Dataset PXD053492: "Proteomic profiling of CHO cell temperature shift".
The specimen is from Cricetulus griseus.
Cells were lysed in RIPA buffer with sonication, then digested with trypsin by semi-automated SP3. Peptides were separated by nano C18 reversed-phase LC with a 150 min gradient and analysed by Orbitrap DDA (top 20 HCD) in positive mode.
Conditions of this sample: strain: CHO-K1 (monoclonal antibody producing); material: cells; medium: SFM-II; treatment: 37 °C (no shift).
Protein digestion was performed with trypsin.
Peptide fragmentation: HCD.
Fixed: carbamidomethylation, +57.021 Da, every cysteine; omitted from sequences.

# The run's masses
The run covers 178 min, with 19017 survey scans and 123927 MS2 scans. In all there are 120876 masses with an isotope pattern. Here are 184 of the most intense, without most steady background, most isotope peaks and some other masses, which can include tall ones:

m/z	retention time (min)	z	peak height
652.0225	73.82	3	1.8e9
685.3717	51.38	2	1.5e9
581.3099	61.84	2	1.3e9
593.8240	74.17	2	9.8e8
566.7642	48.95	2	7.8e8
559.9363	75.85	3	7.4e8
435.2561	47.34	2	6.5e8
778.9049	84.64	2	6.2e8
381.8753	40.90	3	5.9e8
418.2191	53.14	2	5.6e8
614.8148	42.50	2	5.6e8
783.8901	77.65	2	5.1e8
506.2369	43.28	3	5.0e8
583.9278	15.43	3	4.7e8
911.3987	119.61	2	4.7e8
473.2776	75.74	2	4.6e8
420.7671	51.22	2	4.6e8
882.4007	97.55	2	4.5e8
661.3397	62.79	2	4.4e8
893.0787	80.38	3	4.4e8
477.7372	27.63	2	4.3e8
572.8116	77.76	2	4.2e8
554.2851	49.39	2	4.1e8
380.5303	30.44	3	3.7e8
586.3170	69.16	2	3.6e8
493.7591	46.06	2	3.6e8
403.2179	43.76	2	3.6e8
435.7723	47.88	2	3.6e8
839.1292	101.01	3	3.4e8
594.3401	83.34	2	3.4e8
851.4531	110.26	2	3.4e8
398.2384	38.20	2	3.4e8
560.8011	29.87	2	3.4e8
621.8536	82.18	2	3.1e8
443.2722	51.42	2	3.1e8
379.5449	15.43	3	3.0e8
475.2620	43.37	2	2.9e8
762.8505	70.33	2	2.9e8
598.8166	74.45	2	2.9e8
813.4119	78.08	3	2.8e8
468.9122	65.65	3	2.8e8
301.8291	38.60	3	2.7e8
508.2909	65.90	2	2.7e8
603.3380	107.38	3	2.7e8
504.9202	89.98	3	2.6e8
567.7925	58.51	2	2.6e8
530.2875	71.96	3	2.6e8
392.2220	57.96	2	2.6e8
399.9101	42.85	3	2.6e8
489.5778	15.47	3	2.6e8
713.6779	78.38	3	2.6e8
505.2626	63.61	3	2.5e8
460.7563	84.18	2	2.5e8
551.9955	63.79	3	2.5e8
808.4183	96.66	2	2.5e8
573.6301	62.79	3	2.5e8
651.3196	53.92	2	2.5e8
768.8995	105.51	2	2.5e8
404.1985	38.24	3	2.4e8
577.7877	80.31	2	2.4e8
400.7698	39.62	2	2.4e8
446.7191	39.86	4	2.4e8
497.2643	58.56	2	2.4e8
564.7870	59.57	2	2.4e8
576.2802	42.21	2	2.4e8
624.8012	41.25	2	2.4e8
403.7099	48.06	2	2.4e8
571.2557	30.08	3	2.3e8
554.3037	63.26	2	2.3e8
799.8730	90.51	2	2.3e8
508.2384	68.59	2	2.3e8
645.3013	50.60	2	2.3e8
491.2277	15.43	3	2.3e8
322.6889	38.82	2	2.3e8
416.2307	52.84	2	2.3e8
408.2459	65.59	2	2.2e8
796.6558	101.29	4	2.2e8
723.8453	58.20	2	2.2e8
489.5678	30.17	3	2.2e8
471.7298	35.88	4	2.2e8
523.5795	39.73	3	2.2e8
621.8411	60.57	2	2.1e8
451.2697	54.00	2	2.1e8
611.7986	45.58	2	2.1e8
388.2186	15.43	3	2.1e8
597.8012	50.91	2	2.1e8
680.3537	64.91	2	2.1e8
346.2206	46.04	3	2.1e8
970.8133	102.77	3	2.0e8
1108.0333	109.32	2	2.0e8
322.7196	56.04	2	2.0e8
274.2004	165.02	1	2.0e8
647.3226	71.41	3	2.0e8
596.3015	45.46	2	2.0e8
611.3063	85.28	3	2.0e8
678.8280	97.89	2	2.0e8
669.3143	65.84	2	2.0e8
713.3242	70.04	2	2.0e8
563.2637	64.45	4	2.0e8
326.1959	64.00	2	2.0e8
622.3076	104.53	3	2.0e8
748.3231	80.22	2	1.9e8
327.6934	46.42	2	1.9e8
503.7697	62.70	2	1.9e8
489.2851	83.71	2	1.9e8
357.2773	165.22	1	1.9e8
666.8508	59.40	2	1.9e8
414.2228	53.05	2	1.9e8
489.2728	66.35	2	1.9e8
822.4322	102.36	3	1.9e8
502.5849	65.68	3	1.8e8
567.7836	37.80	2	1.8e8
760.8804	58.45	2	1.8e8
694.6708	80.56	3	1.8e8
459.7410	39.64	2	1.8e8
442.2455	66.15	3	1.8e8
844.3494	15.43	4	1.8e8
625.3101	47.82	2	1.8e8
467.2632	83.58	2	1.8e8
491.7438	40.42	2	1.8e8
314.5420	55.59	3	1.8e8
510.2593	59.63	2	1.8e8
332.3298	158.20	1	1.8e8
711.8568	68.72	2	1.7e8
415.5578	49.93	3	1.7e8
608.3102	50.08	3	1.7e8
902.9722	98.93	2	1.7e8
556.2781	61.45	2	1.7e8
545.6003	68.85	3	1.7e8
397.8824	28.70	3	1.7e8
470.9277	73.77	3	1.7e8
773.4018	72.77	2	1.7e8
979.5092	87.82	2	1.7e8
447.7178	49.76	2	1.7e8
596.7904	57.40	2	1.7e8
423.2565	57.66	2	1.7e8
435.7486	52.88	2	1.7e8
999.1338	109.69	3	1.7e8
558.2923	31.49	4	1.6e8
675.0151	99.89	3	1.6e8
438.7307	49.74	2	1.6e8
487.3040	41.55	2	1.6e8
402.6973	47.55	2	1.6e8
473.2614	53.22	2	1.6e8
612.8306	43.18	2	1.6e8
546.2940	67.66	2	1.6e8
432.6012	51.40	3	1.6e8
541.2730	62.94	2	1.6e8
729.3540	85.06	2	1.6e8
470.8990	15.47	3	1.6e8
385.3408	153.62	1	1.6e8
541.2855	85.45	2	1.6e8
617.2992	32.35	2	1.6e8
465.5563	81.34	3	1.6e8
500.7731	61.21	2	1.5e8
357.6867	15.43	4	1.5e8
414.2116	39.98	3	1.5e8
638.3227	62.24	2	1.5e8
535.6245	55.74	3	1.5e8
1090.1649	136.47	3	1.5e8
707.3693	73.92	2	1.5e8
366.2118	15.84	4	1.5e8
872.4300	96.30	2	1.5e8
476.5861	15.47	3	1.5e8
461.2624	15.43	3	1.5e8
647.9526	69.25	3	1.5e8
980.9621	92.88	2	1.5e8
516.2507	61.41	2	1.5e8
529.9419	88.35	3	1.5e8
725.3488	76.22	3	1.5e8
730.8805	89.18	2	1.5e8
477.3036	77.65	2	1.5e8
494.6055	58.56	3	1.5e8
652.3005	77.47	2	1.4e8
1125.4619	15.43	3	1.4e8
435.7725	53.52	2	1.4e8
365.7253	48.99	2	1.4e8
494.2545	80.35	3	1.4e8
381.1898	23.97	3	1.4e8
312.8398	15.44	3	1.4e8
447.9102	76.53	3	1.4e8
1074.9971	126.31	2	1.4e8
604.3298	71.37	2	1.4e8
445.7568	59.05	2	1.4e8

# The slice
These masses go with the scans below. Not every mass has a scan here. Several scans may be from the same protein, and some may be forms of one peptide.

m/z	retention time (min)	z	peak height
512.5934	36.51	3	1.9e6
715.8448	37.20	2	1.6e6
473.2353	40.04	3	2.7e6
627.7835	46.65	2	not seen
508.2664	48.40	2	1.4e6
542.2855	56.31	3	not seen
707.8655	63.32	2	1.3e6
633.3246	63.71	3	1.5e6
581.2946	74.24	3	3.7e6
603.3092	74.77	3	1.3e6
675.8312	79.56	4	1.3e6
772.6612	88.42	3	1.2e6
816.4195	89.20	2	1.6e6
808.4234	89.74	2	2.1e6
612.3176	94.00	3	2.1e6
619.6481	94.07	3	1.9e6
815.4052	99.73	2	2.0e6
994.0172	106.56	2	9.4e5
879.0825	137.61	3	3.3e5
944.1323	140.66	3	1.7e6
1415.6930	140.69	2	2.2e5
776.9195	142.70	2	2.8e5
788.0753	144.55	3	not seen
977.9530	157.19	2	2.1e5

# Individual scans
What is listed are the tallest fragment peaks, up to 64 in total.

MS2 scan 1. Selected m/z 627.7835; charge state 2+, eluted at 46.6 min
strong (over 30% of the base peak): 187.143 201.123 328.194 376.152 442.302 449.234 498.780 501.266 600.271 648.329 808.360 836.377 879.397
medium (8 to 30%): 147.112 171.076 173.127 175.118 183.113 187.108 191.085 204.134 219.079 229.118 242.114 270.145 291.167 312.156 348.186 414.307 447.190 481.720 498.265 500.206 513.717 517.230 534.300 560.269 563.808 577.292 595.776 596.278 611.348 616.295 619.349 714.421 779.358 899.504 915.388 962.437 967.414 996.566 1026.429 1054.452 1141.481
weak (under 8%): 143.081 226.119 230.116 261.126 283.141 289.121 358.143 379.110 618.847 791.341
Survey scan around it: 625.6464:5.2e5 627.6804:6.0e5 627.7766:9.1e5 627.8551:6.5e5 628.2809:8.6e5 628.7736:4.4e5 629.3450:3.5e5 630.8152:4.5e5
Labelled peaks:
147.11,y1
173.13,a2
183.11,b2-H2O
201.12,b2
270.15,b3-H2O
376.15,int. YDP
501.27,y4
616.30,y5
779.36,y6
836.38,y7
967.41,y8
1054.45,y9
1141.48,y10
Sequences that fit: {"LSSMGYDPQEK": "99%"}
Source protein: Propionyl-CoA carboxylase alpha chain, mitochondrial (Pcca, A0A8C2M6S9)

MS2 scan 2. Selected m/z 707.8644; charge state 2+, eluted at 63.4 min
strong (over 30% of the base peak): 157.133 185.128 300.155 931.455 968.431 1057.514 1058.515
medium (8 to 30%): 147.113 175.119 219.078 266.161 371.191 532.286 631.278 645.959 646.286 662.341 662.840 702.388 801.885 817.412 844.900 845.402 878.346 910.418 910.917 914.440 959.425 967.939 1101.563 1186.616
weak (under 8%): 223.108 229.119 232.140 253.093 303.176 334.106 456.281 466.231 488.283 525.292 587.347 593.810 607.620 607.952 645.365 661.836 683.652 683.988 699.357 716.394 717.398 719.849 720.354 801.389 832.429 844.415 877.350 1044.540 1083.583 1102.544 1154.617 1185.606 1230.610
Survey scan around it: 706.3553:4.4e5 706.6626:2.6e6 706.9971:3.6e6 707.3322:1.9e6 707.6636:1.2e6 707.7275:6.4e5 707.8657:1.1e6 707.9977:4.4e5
Labelled peaks:
157.13,a2
175.12,y1
185.13,b2
232.14,y2
300.16,int. LEG
303.18,y3
371.19,b4
466.23,y9^2
532.29,y5
645.37,y6
699.36,precursor-NH3^2
702.39,y7
817.41,y8
914.44,y9-NH3
931.46,y9
1044.54,y10
1101.56,y11
1230.61,y12
Sequences that fit: {"ALEGINN(+0.98)GITQAGR": "99%"}
Source protein: Suprabasin (I79_012808, G3HPT8)

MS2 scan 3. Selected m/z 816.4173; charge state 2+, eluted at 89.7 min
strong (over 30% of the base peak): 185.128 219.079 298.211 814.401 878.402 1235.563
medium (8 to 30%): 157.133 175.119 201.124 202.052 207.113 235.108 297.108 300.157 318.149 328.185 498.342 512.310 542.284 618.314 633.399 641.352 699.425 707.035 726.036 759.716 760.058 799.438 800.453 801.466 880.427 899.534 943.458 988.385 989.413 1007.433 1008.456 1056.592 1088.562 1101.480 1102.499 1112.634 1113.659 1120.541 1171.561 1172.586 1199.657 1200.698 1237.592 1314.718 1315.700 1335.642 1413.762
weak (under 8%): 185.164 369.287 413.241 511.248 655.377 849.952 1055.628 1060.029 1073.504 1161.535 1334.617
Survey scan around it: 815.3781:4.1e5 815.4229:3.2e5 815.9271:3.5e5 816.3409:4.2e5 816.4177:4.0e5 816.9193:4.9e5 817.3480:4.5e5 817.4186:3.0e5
Labelled peaks:
219.08,b2
318.15,b3
498.34,y4
699.43,y6
800.45,y7
899.53,y8
1055.63,y10
1112.63,y11
1199.66,y12
1314.72,y13
1413.76,y14
Sequences that fit: {"AM(+15.99)VDSGGVVTSNPLRI": "90%"}
Source protein: Very long-chain specific acyl-CoA dehydrogenase, mitochondrial (Acadvl, G3GYA2)

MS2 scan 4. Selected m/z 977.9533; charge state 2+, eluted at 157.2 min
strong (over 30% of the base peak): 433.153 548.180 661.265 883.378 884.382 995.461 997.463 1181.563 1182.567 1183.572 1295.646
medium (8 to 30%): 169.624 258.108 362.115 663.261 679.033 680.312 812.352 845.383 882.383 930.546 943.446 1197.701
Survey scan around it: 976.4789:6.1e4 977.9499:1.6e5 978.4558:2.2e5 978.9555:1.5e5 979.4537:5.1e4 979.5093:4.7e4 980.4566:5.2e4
Labelled peaks:
258.11,b2
845.38,b7
997.46,y9
Sequences that fit: {"EQTFPQNIKTESGVM(+15.99)ET": "55%"}
Source protein: Putative breast cancer type 2 susceptibility protein like protein (H671_4g13240, A0A061I4Q1), if the peptide is right

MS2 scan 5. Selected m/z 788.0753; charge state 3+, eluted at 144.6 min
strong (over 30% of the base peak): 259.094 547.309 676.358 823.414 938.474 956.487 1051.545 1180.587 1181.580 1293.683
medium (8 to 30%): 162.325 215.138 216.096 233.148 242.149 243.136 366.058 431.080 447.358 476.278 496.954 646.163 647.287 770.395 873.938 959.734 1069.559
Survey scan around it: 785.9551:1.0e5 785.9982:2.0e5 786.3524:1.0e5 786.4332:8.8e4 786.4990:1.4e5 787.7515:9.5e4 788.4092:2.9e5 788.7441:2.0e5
Labelled peaks:
242.15,b2
243.14,int. IE
259.09,int. EE
476.28,y4
547.31,y5
676.36,y6
770.40,b6
823.41,y7
938.47,b8-H2O
956.49,b8
1051.55,y9
1069.56,b9
1180.59,y10
1181.58,y10 13C
1293.68,y11
Sequences that fit: {"LQWENVSVIIEEVFEATDIK": "99%"}
Source protein: ADP-ribose glycohydrolase OARD1 (Oard1, A0A9J7H7D7)

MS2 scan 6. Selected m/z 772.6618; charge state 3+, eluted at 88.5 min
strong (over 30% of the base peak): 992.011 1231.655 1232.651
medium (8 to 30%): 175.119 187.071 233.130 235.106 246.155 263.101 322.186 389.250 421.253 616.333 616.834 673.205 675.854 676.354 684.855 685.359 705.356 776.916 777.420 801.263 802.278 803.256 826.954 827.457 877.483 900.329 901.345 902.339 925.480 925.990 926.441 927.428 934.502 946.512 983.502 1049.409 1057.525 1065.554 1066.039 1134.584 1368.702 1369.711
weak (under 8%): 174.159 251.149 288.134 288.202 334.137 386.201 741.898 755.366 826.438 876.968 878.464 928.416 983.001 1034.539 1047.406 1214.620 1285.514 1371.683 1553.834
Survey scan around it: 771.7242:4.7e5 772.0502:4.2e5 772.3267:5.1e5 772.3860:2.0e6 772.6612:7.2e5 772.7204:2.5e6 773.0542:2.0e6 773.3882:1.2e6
Labelled peaks: nothing assigned
Sequences that fit: unassigned

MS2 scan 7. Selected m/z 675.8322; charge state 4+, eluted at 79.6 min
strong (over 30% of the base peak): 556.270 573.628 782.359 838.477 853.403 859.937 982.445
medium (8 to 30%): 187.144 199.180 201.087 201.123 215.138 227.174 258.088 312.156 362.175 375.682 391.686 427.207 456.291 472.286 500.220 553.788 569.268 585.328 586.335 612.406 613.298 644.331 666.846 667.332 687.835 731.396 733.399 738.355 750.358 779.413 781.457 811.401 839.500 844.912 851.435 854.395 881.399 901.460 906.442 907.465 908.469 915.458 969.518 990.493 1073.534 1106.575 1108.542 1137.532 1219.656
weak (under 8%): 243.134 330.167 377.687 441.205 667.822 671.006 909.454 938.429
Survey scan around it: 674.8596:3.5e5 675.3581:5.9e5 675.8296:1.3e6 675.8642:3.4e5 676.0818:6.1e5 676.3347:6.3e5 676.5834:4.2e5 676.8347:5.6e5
Labelled peaks:
201.09,int. EA
215.14,int. LE-CO
243.13,int. LE
258.09,int. PC
391.69,b8^2
427.21,b9^2
456.29,y4
500.22,int. EPCL
553.79,y10^2
556.27,b6
573.63,y15^3
585.33,y5
613.30,int. PCLEL
731.40,y13^2
750.36,int. PCLELH
781.46,y7
782.36,b8
838.48,y8
853.40,b9
859.94,y15^2
915.46,y16-H2O^2
969.52,y9
982.45,b10
1106.58,y10
1219.66,y11
Sequences that fit: {"KPEGSGPEAEPCLELHMGPVEPLAR": "99%"}
Source protein: WD repeat-containing protein 91 (Wdr91, A0A8C2MVL0)

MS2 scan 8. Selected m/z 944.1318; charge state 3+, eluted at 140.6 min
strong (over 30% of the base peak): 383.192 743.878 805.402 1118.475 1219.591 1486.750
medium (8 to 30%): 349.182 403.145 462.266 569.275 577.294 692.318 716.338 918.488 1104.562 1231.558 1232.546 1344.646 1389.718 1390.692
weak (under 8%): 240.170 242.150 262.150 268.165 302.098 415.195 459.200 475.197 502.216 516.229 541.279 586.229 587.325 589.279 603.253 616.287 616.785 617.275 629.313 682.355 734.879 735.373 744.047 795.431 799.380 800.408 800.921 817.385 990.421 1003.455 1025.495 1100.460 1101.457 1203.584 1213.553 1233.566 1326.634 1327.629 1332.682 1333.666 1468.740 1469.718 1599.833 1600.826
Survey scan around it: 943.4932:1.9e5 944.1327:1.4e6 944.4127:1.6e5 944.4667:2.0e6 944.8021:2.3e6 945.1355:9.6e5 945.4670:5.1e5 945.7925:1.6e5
Labelled peaks:
242.15,b2
262.15,y2
268.17,int. LPG
302.10,int. GED
349.18,y3
383.19,int. PGID
403.15,int. TGED
415.20,int. IDW
459.20,b4
462.27,y4
577.29,y5
589.28,a6
617.28,b6
682.36,int. PGIDWL
692.32,y6
716.34,b7
734.88,y13-H2O^2
735.37,y13-NH3^2
743.88,y13^2
799.38,b8-H2O
805.40,y7
817.39,b8
918.49,y8
1003.46,b10
1100.46,b11-H2O
1101.46,b11-NH3
1104.56,y9
1118.48,b11
1213.55,b12-H2O
1219.59,y10
1231.56,b12
1326.63,b13-H2O
1327.63,b13-NH3
1332.68,y11
1344.65,b13
1468.74,y13-H2O
1469.72,y13-NH3
1486.75,y13
1599.83,y14
1600.83,y14 13C
Sequences that fit: {"IQGCSAVTGEDLLPGIDWLLDDISSR": "99%"}
Source protein: ADP-ribosylation factor-like protein 2 (Arl2, A0A9J7FT18)

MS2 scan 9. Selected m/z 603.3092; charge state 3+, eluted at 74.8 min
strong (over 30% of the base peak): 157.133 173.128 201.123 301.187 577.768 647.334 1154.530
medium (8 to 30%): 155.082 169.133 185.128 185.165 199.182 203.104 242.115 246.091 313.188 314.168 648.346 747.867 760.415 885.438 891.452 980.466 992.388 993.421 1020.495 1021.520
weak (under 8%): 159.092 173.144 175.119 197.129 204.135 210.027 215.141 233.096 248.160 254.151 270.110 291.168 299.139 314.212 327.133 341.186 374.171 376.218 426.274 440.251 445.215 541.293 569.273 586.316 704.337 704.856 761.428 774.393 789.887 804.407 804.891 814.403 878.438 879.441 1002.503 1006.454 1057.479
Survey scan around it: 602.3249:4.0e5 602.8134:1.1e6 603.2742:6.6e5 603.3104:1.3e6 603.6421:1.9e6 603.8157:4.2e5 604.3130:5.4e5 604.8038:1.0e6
Labelled peaks:
155.08,int. GP
159.09,immonium W
169.13,int. PV-CO
173.13,a2
175.12,y1
197.13,int. PV
201.12,b2
242.12,int. SGP
254.15,int. GPV
270.11,int. PGD
314.21,b3
440.25,b5-H2O
541.29,y4
577.77,y10^2
704.34,y13^2
747.87,y14^2
804.41,y15^2
814.40,y6
885.44,y7
1057.48,y9
1154.53,y10
Sequences that fit: {"SLLSGPVPGDASWTHQR": "99%"}
Source protein: WD repeat-containing protein 91 (Wdr91, A0A8C2MVL0)

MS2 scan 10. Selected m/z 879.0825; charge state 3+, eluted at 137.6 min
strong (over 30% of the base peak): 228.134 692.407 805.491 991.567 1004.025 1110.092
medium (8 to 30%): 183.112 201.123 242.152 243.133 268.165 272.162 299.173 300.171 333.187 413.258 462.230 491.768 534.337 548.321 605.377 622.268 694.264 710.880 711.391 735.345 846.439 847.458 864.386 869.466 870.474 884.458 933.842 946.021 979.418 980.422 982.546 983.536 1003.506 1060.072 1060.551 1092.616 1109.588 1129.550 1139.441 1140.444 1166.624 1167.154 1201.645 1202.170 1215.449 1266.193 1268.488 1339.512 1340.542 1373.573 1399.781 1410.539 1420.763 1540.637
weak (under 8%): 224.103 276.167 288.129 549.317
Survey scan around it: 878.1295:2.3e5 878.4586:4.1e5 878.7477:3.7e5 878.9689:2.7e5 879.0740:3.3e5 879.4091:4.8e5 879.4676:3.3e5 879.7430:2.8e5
Labelled peaks:
242.15,int. LGA
272.16,b3
276.17,y2
333.19,y3
462.23,y4
622.27,y5
735.35,y6
864.39,y7
869.47,b9
870.47,b9 13C
979.42,y8
980.42,y8 13C
982.55,b10
1139.44,y9
1140.44,y9 13C
1268.49,y10
1339.51,y11
1410.54,y12
Sequences that fit: {"TAVLQDLGALIEAAECDELCEGTR picked at isotope +1": "98%"}
Source protein: TELO2 interacting protein 2 (Tti2, A0A8C2M6D1)

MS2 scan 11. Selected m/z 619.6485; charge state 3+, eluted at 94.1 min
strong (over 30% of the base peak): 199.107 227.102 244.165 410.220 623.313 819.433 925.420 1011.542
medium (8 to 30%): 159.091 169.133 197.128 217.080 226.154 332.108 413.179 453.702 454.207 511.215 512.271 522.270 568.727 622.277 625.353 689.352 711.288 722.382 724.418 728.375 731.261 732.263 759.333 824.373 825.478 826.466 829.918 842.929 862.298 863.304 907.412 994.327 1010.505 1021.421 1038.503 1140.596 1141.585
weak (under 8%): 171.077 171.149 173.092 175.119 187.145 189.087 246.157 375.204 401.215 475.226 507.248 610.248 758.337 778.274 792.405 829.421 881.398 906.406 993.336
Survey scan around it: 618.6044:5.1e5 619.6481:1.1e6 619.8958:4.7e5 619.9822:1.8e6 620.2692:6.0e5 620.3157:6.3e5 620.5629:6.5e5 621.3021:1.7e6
Labelled peaks:
173.09,b2
175.12,y1
246.16,y2
401.22,y7-H2O^2
410.22,y7^2
522.27,y4
623.31,y5
711.29,b7
722.38,y6
728.38,y13^2
792.41,y14^2
819.43,y7
824.37,b8
842.93,y15^2
907.41,b9-H2O
925.42,b9
1010.51,a10
1038.50,b10
Sequences that fit: {"TATQSAEITIPVTFEAR plus a sodium ion in place of a proton (+21.982 Da), site not determined": "90%"}
Source protein: Heat shock protein beta-1 (Hspb1, A0A8C2QII0)

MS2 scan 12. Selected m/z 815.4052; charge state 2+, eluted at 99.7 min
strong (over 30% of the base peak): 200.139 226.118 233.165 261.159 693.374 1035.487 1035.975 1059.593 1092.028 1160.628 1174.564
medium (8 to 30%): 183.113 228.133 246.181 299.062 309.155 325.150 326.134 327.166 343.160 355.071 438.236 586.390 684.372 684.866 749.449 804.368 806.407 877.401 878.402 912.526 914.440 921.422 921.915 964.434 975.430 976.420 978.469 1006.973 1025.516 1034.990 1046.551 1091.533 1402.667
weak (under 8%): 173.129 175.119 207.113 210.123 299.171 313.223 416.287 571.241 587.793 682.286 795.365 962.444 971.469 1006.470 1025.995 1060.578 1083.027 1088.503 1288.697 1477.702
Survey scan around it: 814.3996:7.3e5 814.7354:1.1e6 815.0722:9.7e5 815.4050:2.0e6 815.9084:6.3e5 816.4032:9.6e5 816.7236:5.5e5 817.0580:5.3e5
Labelled peaks:
175.12,y1
200.14,a2
210.12,b2-H2O
228.13,b2
325.15,b3-H2O
326.13,b3-NH3
343.16,b3
438.24,b4-H2O
587.79,y10^2
806.41,precursor-H2O^2
877.40,y7
964.43,y8
1174.56,y10
1402.67,y12
Sequences that fit: {"QVDIPLSGWAVECR": "90%"}
Source protein: Propionyl-CoA carboxylase alpha chain, mitochondrial (Pcca, A0A8C2M6S9)

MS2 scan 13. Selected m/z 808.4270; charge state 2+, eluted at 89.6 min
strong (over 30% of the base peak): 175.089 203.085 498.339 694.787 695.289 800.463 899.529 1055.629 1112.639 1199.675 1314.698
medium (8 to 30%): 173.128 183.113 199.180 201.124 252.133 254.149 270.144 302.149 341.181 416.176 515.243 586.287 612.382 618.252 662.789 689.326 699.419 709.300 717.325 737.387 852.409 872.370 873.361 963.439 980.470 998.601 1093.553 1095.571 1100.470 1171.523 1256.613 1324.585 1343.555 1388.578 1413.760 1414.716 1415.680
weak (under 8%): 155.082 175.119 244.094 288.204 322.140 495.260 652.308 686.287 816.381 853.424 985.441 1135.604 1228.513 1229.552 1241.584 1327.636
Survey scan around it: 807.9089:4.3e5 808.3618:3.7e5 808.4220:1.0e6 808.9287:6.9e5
Compared with scan 3, this peptide measures about 15.98 Da lighter. The peaks in common include scan 3's y6, y7, y8, y10, y11, y12, y13 and y14.
Labelled peaks:
175.09,a2
203.09,b2
288.20,y2
302.15,b3
498.34,y4
612.38,y5
618.25,b7
689.33,a8
699.42,y6
717.33,b8
800.46,y7
816.38,b9
899.53,y8
998.60,y9
1055.63,y10
1112.64,y11
1199.68,y12
1314.70,y13
1413.76,y14
Sequences that fit: {"AMVDSGGVVTSNPLRI": "99%"}
Source protein: Very long-chain specific acyl-CoA dehydrogenase, mitochondrial (Acadvl, G3GYA2)
Likely also present: VTSAYLQDIENAYK [z=2] - b2 201.12, y7 852.41, y8 980.47, y9 1093.55, y10 1256.61

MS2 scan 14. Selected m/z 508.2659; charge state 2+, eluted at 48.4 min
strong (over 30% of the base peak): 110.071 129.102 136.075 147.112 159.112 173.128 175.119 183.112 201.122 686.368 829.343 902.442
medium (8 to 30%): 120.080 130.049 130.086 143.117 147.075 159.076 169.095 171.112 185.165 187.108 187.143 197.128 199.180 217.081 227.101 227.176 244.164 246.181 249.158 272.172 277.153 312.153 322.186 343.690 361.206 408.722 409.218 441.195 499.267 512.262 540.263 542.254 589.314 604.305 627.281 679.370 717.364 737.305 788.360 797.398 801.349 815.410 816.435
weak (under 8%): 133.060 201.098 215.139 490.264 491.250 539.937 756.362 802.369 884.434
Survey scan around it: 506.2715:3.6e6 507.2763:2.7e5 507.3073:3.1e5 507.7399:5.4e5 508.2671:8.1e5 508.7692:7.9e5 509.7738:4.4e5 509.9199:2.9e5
Labelled peaks:
129.10,y1-H2O
130.09,y1-NH3
147.11,y1
173.13,a2
183.11,b2-H2O
201.12,b2
246.18,y2
312.15,b3-H2O
343.69,y6^2
361.21,y3
441.20,int. PEVD
540.26,int. PEVDV
589.31,y5
686.37,y6
797.40,y7-H2O
815.41,y7
884.43,y8-H2O
902.44,y8
Sequences that fit: {"ISEPEVDVK": "99%"}
Source protein: E3 ubiquitin-protein ligase listerin (Ltn1, A0A8C2MX58)

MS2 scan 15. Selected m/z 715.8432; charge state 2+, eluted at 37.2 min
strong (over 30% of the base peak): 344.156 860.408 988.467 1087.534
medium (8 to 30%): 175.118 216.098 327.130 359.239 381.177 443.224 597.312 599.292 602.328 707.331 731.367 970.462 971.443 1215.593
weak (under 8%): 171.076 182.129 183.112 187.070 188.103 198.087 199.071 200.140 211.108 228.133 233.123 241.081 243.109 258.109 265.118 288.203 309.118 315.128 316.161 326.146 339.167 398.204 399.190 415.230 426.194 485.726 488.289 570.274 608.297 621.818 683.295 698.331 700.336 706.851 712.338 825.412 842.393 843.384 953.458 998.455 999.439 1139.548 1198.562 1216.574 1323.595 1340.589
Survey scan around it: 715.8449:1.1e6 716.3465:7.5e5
Labelled peaks:
175.12,y1
188.10,a2
198.09,b2-H2O
199.07,b2-NH3
200.14,int. QV-CO
216.10,b2
228.13,int. QV
243.11,int. NQ
258.11,int. QE
288.20,y2
315.13,int. NEA
316.16,a3
326.15,b3-H2O
327.13,b3-NH3
344.16,b3
359.24,y3
415.23,a4
426.19,b4-NH3
443.22,b4
599.29,y10-H2O^2
602.33,y5
608.30,y10^2
683.30,b6-NH3
707.33,precursor-NH3^2
731.37,y6
842.39,y7-H2O
843.38,y7-NH3
860.41,y7
970.46,y8-H2O
971.44,y8-NH3
988.47,y8
1087.53,y9
1198.56,y10-NH3
1215.59,y10
Sequences that fit: {"TNQVQEENEALR": "99%"}
Source protein: WD repeat-containing protein 91 (Wdr91, A0A8C2MVL0)

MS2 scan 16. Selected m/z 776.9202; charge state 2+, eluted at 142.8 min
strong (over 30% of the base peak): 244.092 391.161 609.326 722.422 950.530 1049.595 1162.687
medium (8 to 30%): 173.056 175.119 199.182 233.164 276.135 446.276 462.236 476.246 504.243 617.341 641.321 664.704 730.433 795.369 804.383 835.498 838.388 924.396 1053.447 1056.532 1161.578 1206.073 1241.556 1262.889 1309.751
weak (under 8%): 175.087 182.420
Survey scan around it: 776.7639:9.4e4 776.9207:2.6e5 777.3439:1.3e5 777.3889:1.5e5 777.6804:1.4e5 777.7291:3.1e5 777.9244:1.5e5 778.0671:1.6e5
Labelled peaks:
173.06,b2
175.12,y1
244.09,b3
276.14,int. GAF
391.16,b4
446.28,y4
476.25,a5
504.24,b5
609.33,y5
722.42,y6
835.50,y7
950.53,y8
1049.60,y9
1162.69,y10
1309.75,y11
Sequences that fit: {"DGAFLVDILYSALR": "99%"}
Source protein: E3 ubiquitin-protein ligase listerin (Ltn1, A0A8C2MX58)

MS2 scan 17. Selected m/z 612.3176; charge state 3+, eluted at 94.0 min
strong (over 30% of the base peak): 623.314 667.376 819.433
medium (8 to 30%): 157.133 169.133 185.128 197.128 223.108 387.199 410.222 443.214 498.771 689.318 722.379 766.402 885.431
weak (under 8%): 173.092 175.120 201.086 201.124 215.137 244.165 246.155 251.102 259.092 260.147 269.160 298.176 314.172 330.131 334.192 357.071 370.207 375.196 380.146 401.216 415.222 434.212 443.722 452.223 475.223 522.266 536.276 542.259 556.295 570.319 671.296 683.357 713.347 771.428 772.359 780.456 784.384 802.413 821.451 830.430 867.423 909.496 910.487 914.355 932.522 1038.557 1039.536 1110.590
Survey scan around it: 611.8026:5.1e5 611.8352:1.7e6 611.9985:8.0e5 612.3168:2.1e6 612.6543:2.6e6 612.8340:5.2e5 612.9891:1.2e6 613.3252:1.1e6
Compared with scan 11, the neutral mass is about 21.99 Da lighter. Shared peaks include scan 11's b2, y1, y2, y4, y5, y6, y7 and y7^2.
Labelled peaks:
169.13,int. PV-CO
173.09,b2
175.12,y1
197.13,int. PV
201.09,int. AE
201.12,int. VT
215.14,int. IT
246.16,y2
298.18,int. PVT
314.17,int. AEI
375.20,y3
401.22,y7-H2O^2
410.22,y7^2
522.27,y4
542.26,b6-H2O
623.31,y5
671.30,b7-H2O
689.32,b7
722.38,y6
784.38,b8-H2O
802.41,y7-NH3
819.43,y7
885.43,b9-H2O
932.52,y8
Sequences that fit: {"TATQSAEITIPVTFEAR": "90%"}
Source protein: Heat shock protein beta-1 (Hspb1, A0A8C2QII0)

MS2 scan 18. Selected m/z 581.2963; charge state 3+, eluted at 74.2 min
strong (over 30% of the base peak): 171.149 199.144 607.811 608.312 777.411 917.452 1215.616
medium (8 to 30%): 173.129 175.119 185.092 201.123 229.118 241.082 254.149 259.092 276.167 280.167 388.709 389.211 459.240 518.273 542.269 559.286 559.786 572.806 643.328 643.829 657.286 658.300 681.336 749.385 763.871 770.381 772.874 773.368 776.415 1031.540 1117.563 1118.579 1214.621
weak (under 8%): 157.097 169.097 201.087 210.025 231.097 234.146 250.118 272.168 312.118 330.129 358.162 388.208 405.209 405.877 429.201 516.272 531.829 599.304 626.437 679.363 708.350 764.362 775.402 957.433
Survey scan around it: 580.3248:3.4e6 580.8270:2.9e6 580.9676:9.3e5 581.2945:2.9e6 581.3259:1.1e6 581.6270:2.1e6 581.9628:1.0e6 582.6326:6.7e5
Labelled peaks:
171.15,a2
175.12,y1
199.14,b2
276.17,y2
312.12,int. EEA-H2O
330.13,int. EEA
358.16,int. VEE
405.21,y3
429.20,int. VEEA
542.27,y4
559.29,y9^2
559.79,y9^2 13C
599.30,y10-NH3^2
607.81,y10^2
643.33,y11^2
657.29,y5
763.87,y13-NH3^2
770.38,y6
917.45,y7
1117.56,y9
1214.62,y10
Sequences that fit: {"VVEEAPSIFLDHETR": "99%"}
Source protein: Propionyl-CoA carboxylase alpha chain, mitochondrial (Pcca, A0A8C2M6S9)

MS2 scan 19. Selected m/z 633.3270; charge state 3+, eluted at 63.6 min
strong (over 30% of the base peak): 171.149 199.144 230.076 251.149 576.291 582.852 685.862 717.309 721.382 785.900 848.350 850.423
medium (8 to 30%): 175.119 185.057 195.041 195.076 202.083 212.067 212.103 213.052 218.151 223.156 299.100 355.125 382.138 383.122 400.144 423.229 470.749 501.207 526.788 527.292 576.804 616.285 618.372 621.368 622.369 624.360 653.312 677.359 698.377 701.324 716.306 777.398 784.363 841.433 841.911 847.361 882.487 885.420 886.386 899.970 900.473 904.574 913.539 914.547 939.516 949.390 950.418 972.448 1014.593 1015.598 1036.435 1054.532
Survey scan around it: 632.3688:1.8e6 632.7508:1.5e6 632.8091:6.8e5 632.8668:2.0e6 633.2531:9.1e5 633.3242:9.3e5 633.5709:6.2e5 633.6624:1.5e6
Compared with scan 18, this peptide measures about 156.09 Da heavier. The peaks in common include scan 18's b2 and y1. Shifted by that mass, divided by the ion's charge: scan 18's y4 to 698.38 (y5 here), y10^2 to 685.86 (y11^2 here), y11^2 to 721.38 (y12^2 here).
Labelled peaks:
171.15,a2
175.12,y1
199.14,b2
382.14,int. DHE
685.86,y11^2
698.38,y5
721.38,y12^2
785.90,y13^2
841.91,y14-NH3^2
850.42,y14^2
Sequences that fit: {"VVEEAPSIFLDHETRR": "90%"}
Source protein: Propionyl-CoA carboxylase alpha chain, mitochondrial (Pcca, A0A8C2M6S9)

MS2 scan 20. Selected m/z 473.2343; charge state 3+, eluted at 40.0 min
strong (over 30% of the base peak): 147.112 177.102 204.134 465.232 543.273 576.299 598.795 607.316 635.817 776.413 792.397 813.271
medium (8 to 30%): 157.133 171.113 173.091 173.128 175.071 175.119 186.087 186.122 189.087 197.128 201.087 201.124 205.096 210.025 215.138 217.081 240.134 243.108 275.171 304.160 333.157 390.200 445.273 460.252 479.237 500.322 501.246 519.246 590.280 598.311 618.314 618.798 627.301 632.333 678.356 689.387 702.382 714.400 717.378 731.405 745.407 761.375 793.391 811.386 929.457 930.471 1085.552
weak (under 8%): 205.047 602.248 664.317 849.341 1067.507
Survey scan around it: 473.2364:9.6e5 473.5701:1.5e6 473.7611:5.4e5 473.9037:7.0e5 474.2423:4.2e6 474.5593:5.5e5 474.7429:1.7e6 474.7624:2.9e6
Labelled peaks:
147.11,y1
177.10,a2
186.09,int. GQ
186.12,y2-H2O
204.13,y2
205.10,b2
243.11,int. GQG
275.17,y3
304.16,y6^2
333.16,b3
460.25,y5
465.23,y9^2
543.27,y11^2
607.32,y6
635.82,y13^2
678.36,y7
792.40,y8
811.39,b8
929.46,y9
1085.55,y11
Sequences that fit: {"FGQGVHNAFGQAGK": "99%"}
Source protein: a variant or close relative of Suprabasin (I79_012808, G3HPT8)

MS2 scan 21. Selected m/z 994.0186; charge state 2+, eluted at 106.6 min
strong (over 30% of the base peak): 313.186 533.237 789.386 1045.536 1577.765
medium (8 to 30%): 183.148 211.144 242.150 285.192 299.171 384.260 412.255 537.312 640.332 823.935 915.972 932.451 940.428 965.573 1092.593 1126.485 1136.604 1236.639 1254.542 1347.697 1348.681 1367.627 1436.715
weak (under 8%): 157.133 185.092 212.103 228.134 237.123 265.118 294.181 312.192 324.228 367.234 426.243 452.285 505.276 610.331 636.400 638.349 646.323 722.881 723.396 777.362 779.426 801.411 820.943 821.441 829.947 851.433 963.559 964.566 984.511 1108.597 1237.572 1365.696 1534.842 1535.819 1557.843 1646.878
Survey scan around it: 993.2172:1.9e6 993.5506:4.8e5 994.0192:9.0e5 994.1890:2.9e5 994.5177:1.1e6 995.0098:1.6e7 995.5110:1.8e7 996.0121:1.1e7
Labelled peaks:
823.94,y16^2
915.97,y18^2
1092.59,y10
1236.64,y12
1347.70,y13-H2O
1348.68,y13-NH3
1365.70,y13
1436.72,y14
1535.82,b16
1646.88,y16
Sequences that fit: {"GVPSPLAEGSPSTLELAFSK": "90%"}
Source protein: TELO2 interacting protein 2 (Tti2, A0A8C2M6D1)
Likely also present: AIGAVPLIQGEYMIPCEK [z=2] - b3 242.15, b4 313.19, b5 412.26, y4 533.24, y5 646.32, y6 777.36, y7 940.43, y9 1126.49, y10 1254.54, y11 1367.63, y13 1577.77

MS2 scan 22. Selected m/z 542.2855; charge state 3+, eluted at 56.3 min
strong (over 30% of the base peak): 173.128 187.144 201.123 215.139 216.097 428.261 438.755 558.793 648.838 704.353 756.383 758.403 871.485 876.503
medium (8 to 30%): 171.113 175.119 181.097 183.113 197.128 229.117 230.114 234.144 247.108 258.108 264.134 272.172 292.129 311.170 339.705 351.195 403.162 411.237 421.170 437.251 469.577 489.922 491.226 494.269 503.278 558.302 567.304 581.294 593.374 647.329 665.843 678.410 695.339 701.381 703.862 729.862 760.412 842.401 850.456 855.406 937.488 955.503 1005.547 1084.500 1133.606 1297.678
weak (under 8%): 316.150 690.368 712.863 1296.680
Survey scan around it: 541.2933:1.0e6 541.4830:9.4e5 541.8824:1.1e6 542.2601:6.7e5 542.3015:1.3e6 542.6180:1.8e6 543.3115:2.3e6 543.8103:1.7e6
Labelled peaks:
173.13,a2
175.12,y1
183.11,b2-H2O
201.12,b2
216.10,int. SQ
230.11,int. QE-CO
258.11,int. QE
264.13,int. QY-CO
292.13,int. QY
311.17,b3-H2O
339.71,y6^2
403.16,int. YQE-H2O
411.24,y4-NH3
421.17,int. YQE
428.26,y4
438.76,y8^2
494.27,y9-H2O^2
503.28,y9^2
558.30,y10-H2O^2
558.79,y10-NH3^2
567.30,y10^2
648.84,y11^2
678.41,y6
703.86,y12-H2O^2
704.35,y12-NH3^2
712.86,y12^2
756.38,y13^2
876.50,y8
1005.55,y9
1084.50,b9
1133.61,y10
1296.68,y11
1297.68,y11 13C
Sequences that fit: {"LSQYQEPTHLPGVR": "99%"}
Source protein: Propionyl-CoA carboxylase alpha chain, mitochondrial (Pcca, A0A8C2M6S9)

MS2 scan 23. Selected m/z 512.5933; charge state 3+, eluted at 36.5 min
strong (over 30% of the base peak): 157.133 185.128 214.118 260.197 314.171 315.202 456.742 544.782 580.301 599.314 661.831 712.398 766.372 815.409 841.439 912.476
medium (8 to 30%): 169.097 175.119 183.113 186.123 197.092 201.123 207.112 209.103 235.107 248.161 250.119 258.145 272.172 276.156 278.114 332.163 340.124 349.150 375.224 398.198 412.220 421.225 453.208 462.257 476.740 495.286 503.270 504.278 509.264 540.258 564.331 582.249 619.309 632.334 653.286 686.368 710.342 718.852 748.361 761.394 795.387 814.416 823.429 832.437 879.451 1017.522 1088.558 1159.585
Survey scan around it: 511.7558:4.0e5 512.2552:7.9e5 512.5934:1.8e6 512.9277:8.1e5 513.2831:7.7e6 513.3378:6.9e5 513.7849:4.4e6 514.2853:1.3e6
Labelled peaks:
186.12,a2
197.09,b2-NH3
214.12,b2
258.15,y2-H2O
276.16,y2
349.15,int. NYA
375.22,y3
509.26,y9^2
544.78,y10^2
580.30,y11^2
661.83,y12^2
710.34,y13-NH3^2
718.85,y13^2
761.39,y6
815.41,y7-NH3
832.44,y7
1017.52,y9
1088.56,y10
1159.59,y11
Sequences that fit: {"VNYAAGQAEKEVEK": "99%"}
Source protein: Suprabasin (I79_012808, G3HPT8)
Likely also present: LAELHSDLK [z=2] - b2 185.13, y2 260.20, b3 314.17, y4 462.26, y5 599.31, y6 712.40, b7 766.37, y7 841.44, b8 879.45, y8 912.48

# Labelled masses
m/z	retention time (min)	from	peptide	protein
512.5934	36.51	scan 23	VNYAAGQAEKEVEK	Suprabasin (G3HPT8)
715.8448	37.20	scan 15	TNQVQEENEALR	Wdr91
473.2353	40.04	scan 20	FGQGVHNAFGQAGK	a variant or close relative of Suprabasin (G3HPT8)
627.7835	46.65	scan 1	LSSMGYDPQEK	Pcca
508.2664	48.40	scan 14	ISEPEVDVK	Ltn1
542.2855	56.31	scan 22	LSQYQEPTHLPGVR	Pcca
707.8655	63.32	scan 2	ALEGINN(+0.98)GITQAGR	Suprabasin (G3HPT8)
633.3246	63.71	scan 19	VVEEAPSIFLDHETRR	Pcca
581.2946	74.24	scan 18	VVEEAPSIFLDHETR	Pcca
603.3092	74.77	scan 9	SLLSGPVPGDASWTHQR	Wdr91
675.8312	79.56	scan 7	KPEGSGPEAEPCLELHMGPVEPLAR	Wdr91
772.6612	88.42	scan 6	unassigned	-
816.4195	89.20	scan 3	AM(+15.99)VDSGGVVTSNPLRI	Acadvl
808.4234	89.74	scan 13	AMVDSGGVVTSNPLRI	Acadvl
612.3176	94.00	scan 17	TATQSAEITIPVTFEAR	Hspb1
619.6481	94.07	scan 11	TATQSAEITIPVTFEAR + a sodium ion in place of a proton (+21.982 Da) (site open)	Hspb1
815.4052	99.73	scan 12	QVDIPLSGWAVECR	Pcca
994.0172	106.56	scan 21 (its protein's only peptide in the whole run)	GVPSPLAEGSPSTLELAFSK	Tti2 (rests on one peptide)
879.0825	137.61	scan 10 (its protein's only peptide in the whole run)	TAVLQDLGALIEAAECDELCEGTR picked at isotope +1	Tti2 (rests on one peptide)
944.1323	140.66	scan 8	IQGCSAVTGEDLLPGIDWLLDDISSR	Arl2
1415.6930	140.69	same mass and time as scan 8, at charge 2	IQGCSAVTGEDLLPGIDWLLDDISSR	Arl2
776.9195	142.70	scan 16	DGAFLVDILYSALR	Ltn1
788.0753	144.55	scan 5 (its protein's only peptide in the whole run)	LQWENVSVIIEEVFEATDIK	Oard1 (rests on one peptide)
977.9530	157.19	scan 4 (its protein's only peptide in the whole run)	EQTFPQNIKTESGVM(+15.99)ET (uncertain)	Putative breast cancer type 2 susceptibility protein like protein (A0A061I4Q1), if the peptide is right (rests on one peptide)

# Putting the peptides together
- Scans 1, 12, 18, 19 and 22: 5 peptides of Propionyl-CoA carboxylase alpha chain, mitochondrial (Pcca, A0A8C2M6S9). These scans cover residues 46-56, 294-309, 381-394 and 412-425 of its 723 residues.
- Scans 2, 20 and 23: 3 peptides of Suprabasin (I79_012808, G3HPT8) or of its close relatives.
- Scans 7, 9 and 15: 3 peptides of WD repeat-containing protein 91 (Wdr91, A0A8C2MVL0). These scans cover residues 185-196, 313-329 and 355-379 of its 745 residues.
- Scans 10 and 21: 2 peptides of TELO2 interacting protein 2 (Tti2, A0A8C2M6D1). These scans cover residues 12-31 and 48-71 of its 534 residues.
- Scans 14 and 16: 2 peptides of E3 ubiquitin-protein ligase listerin (Ltn1, A0A8C2MX58). These scans cover residues 533-541 and 711-724 of its 1798 residues.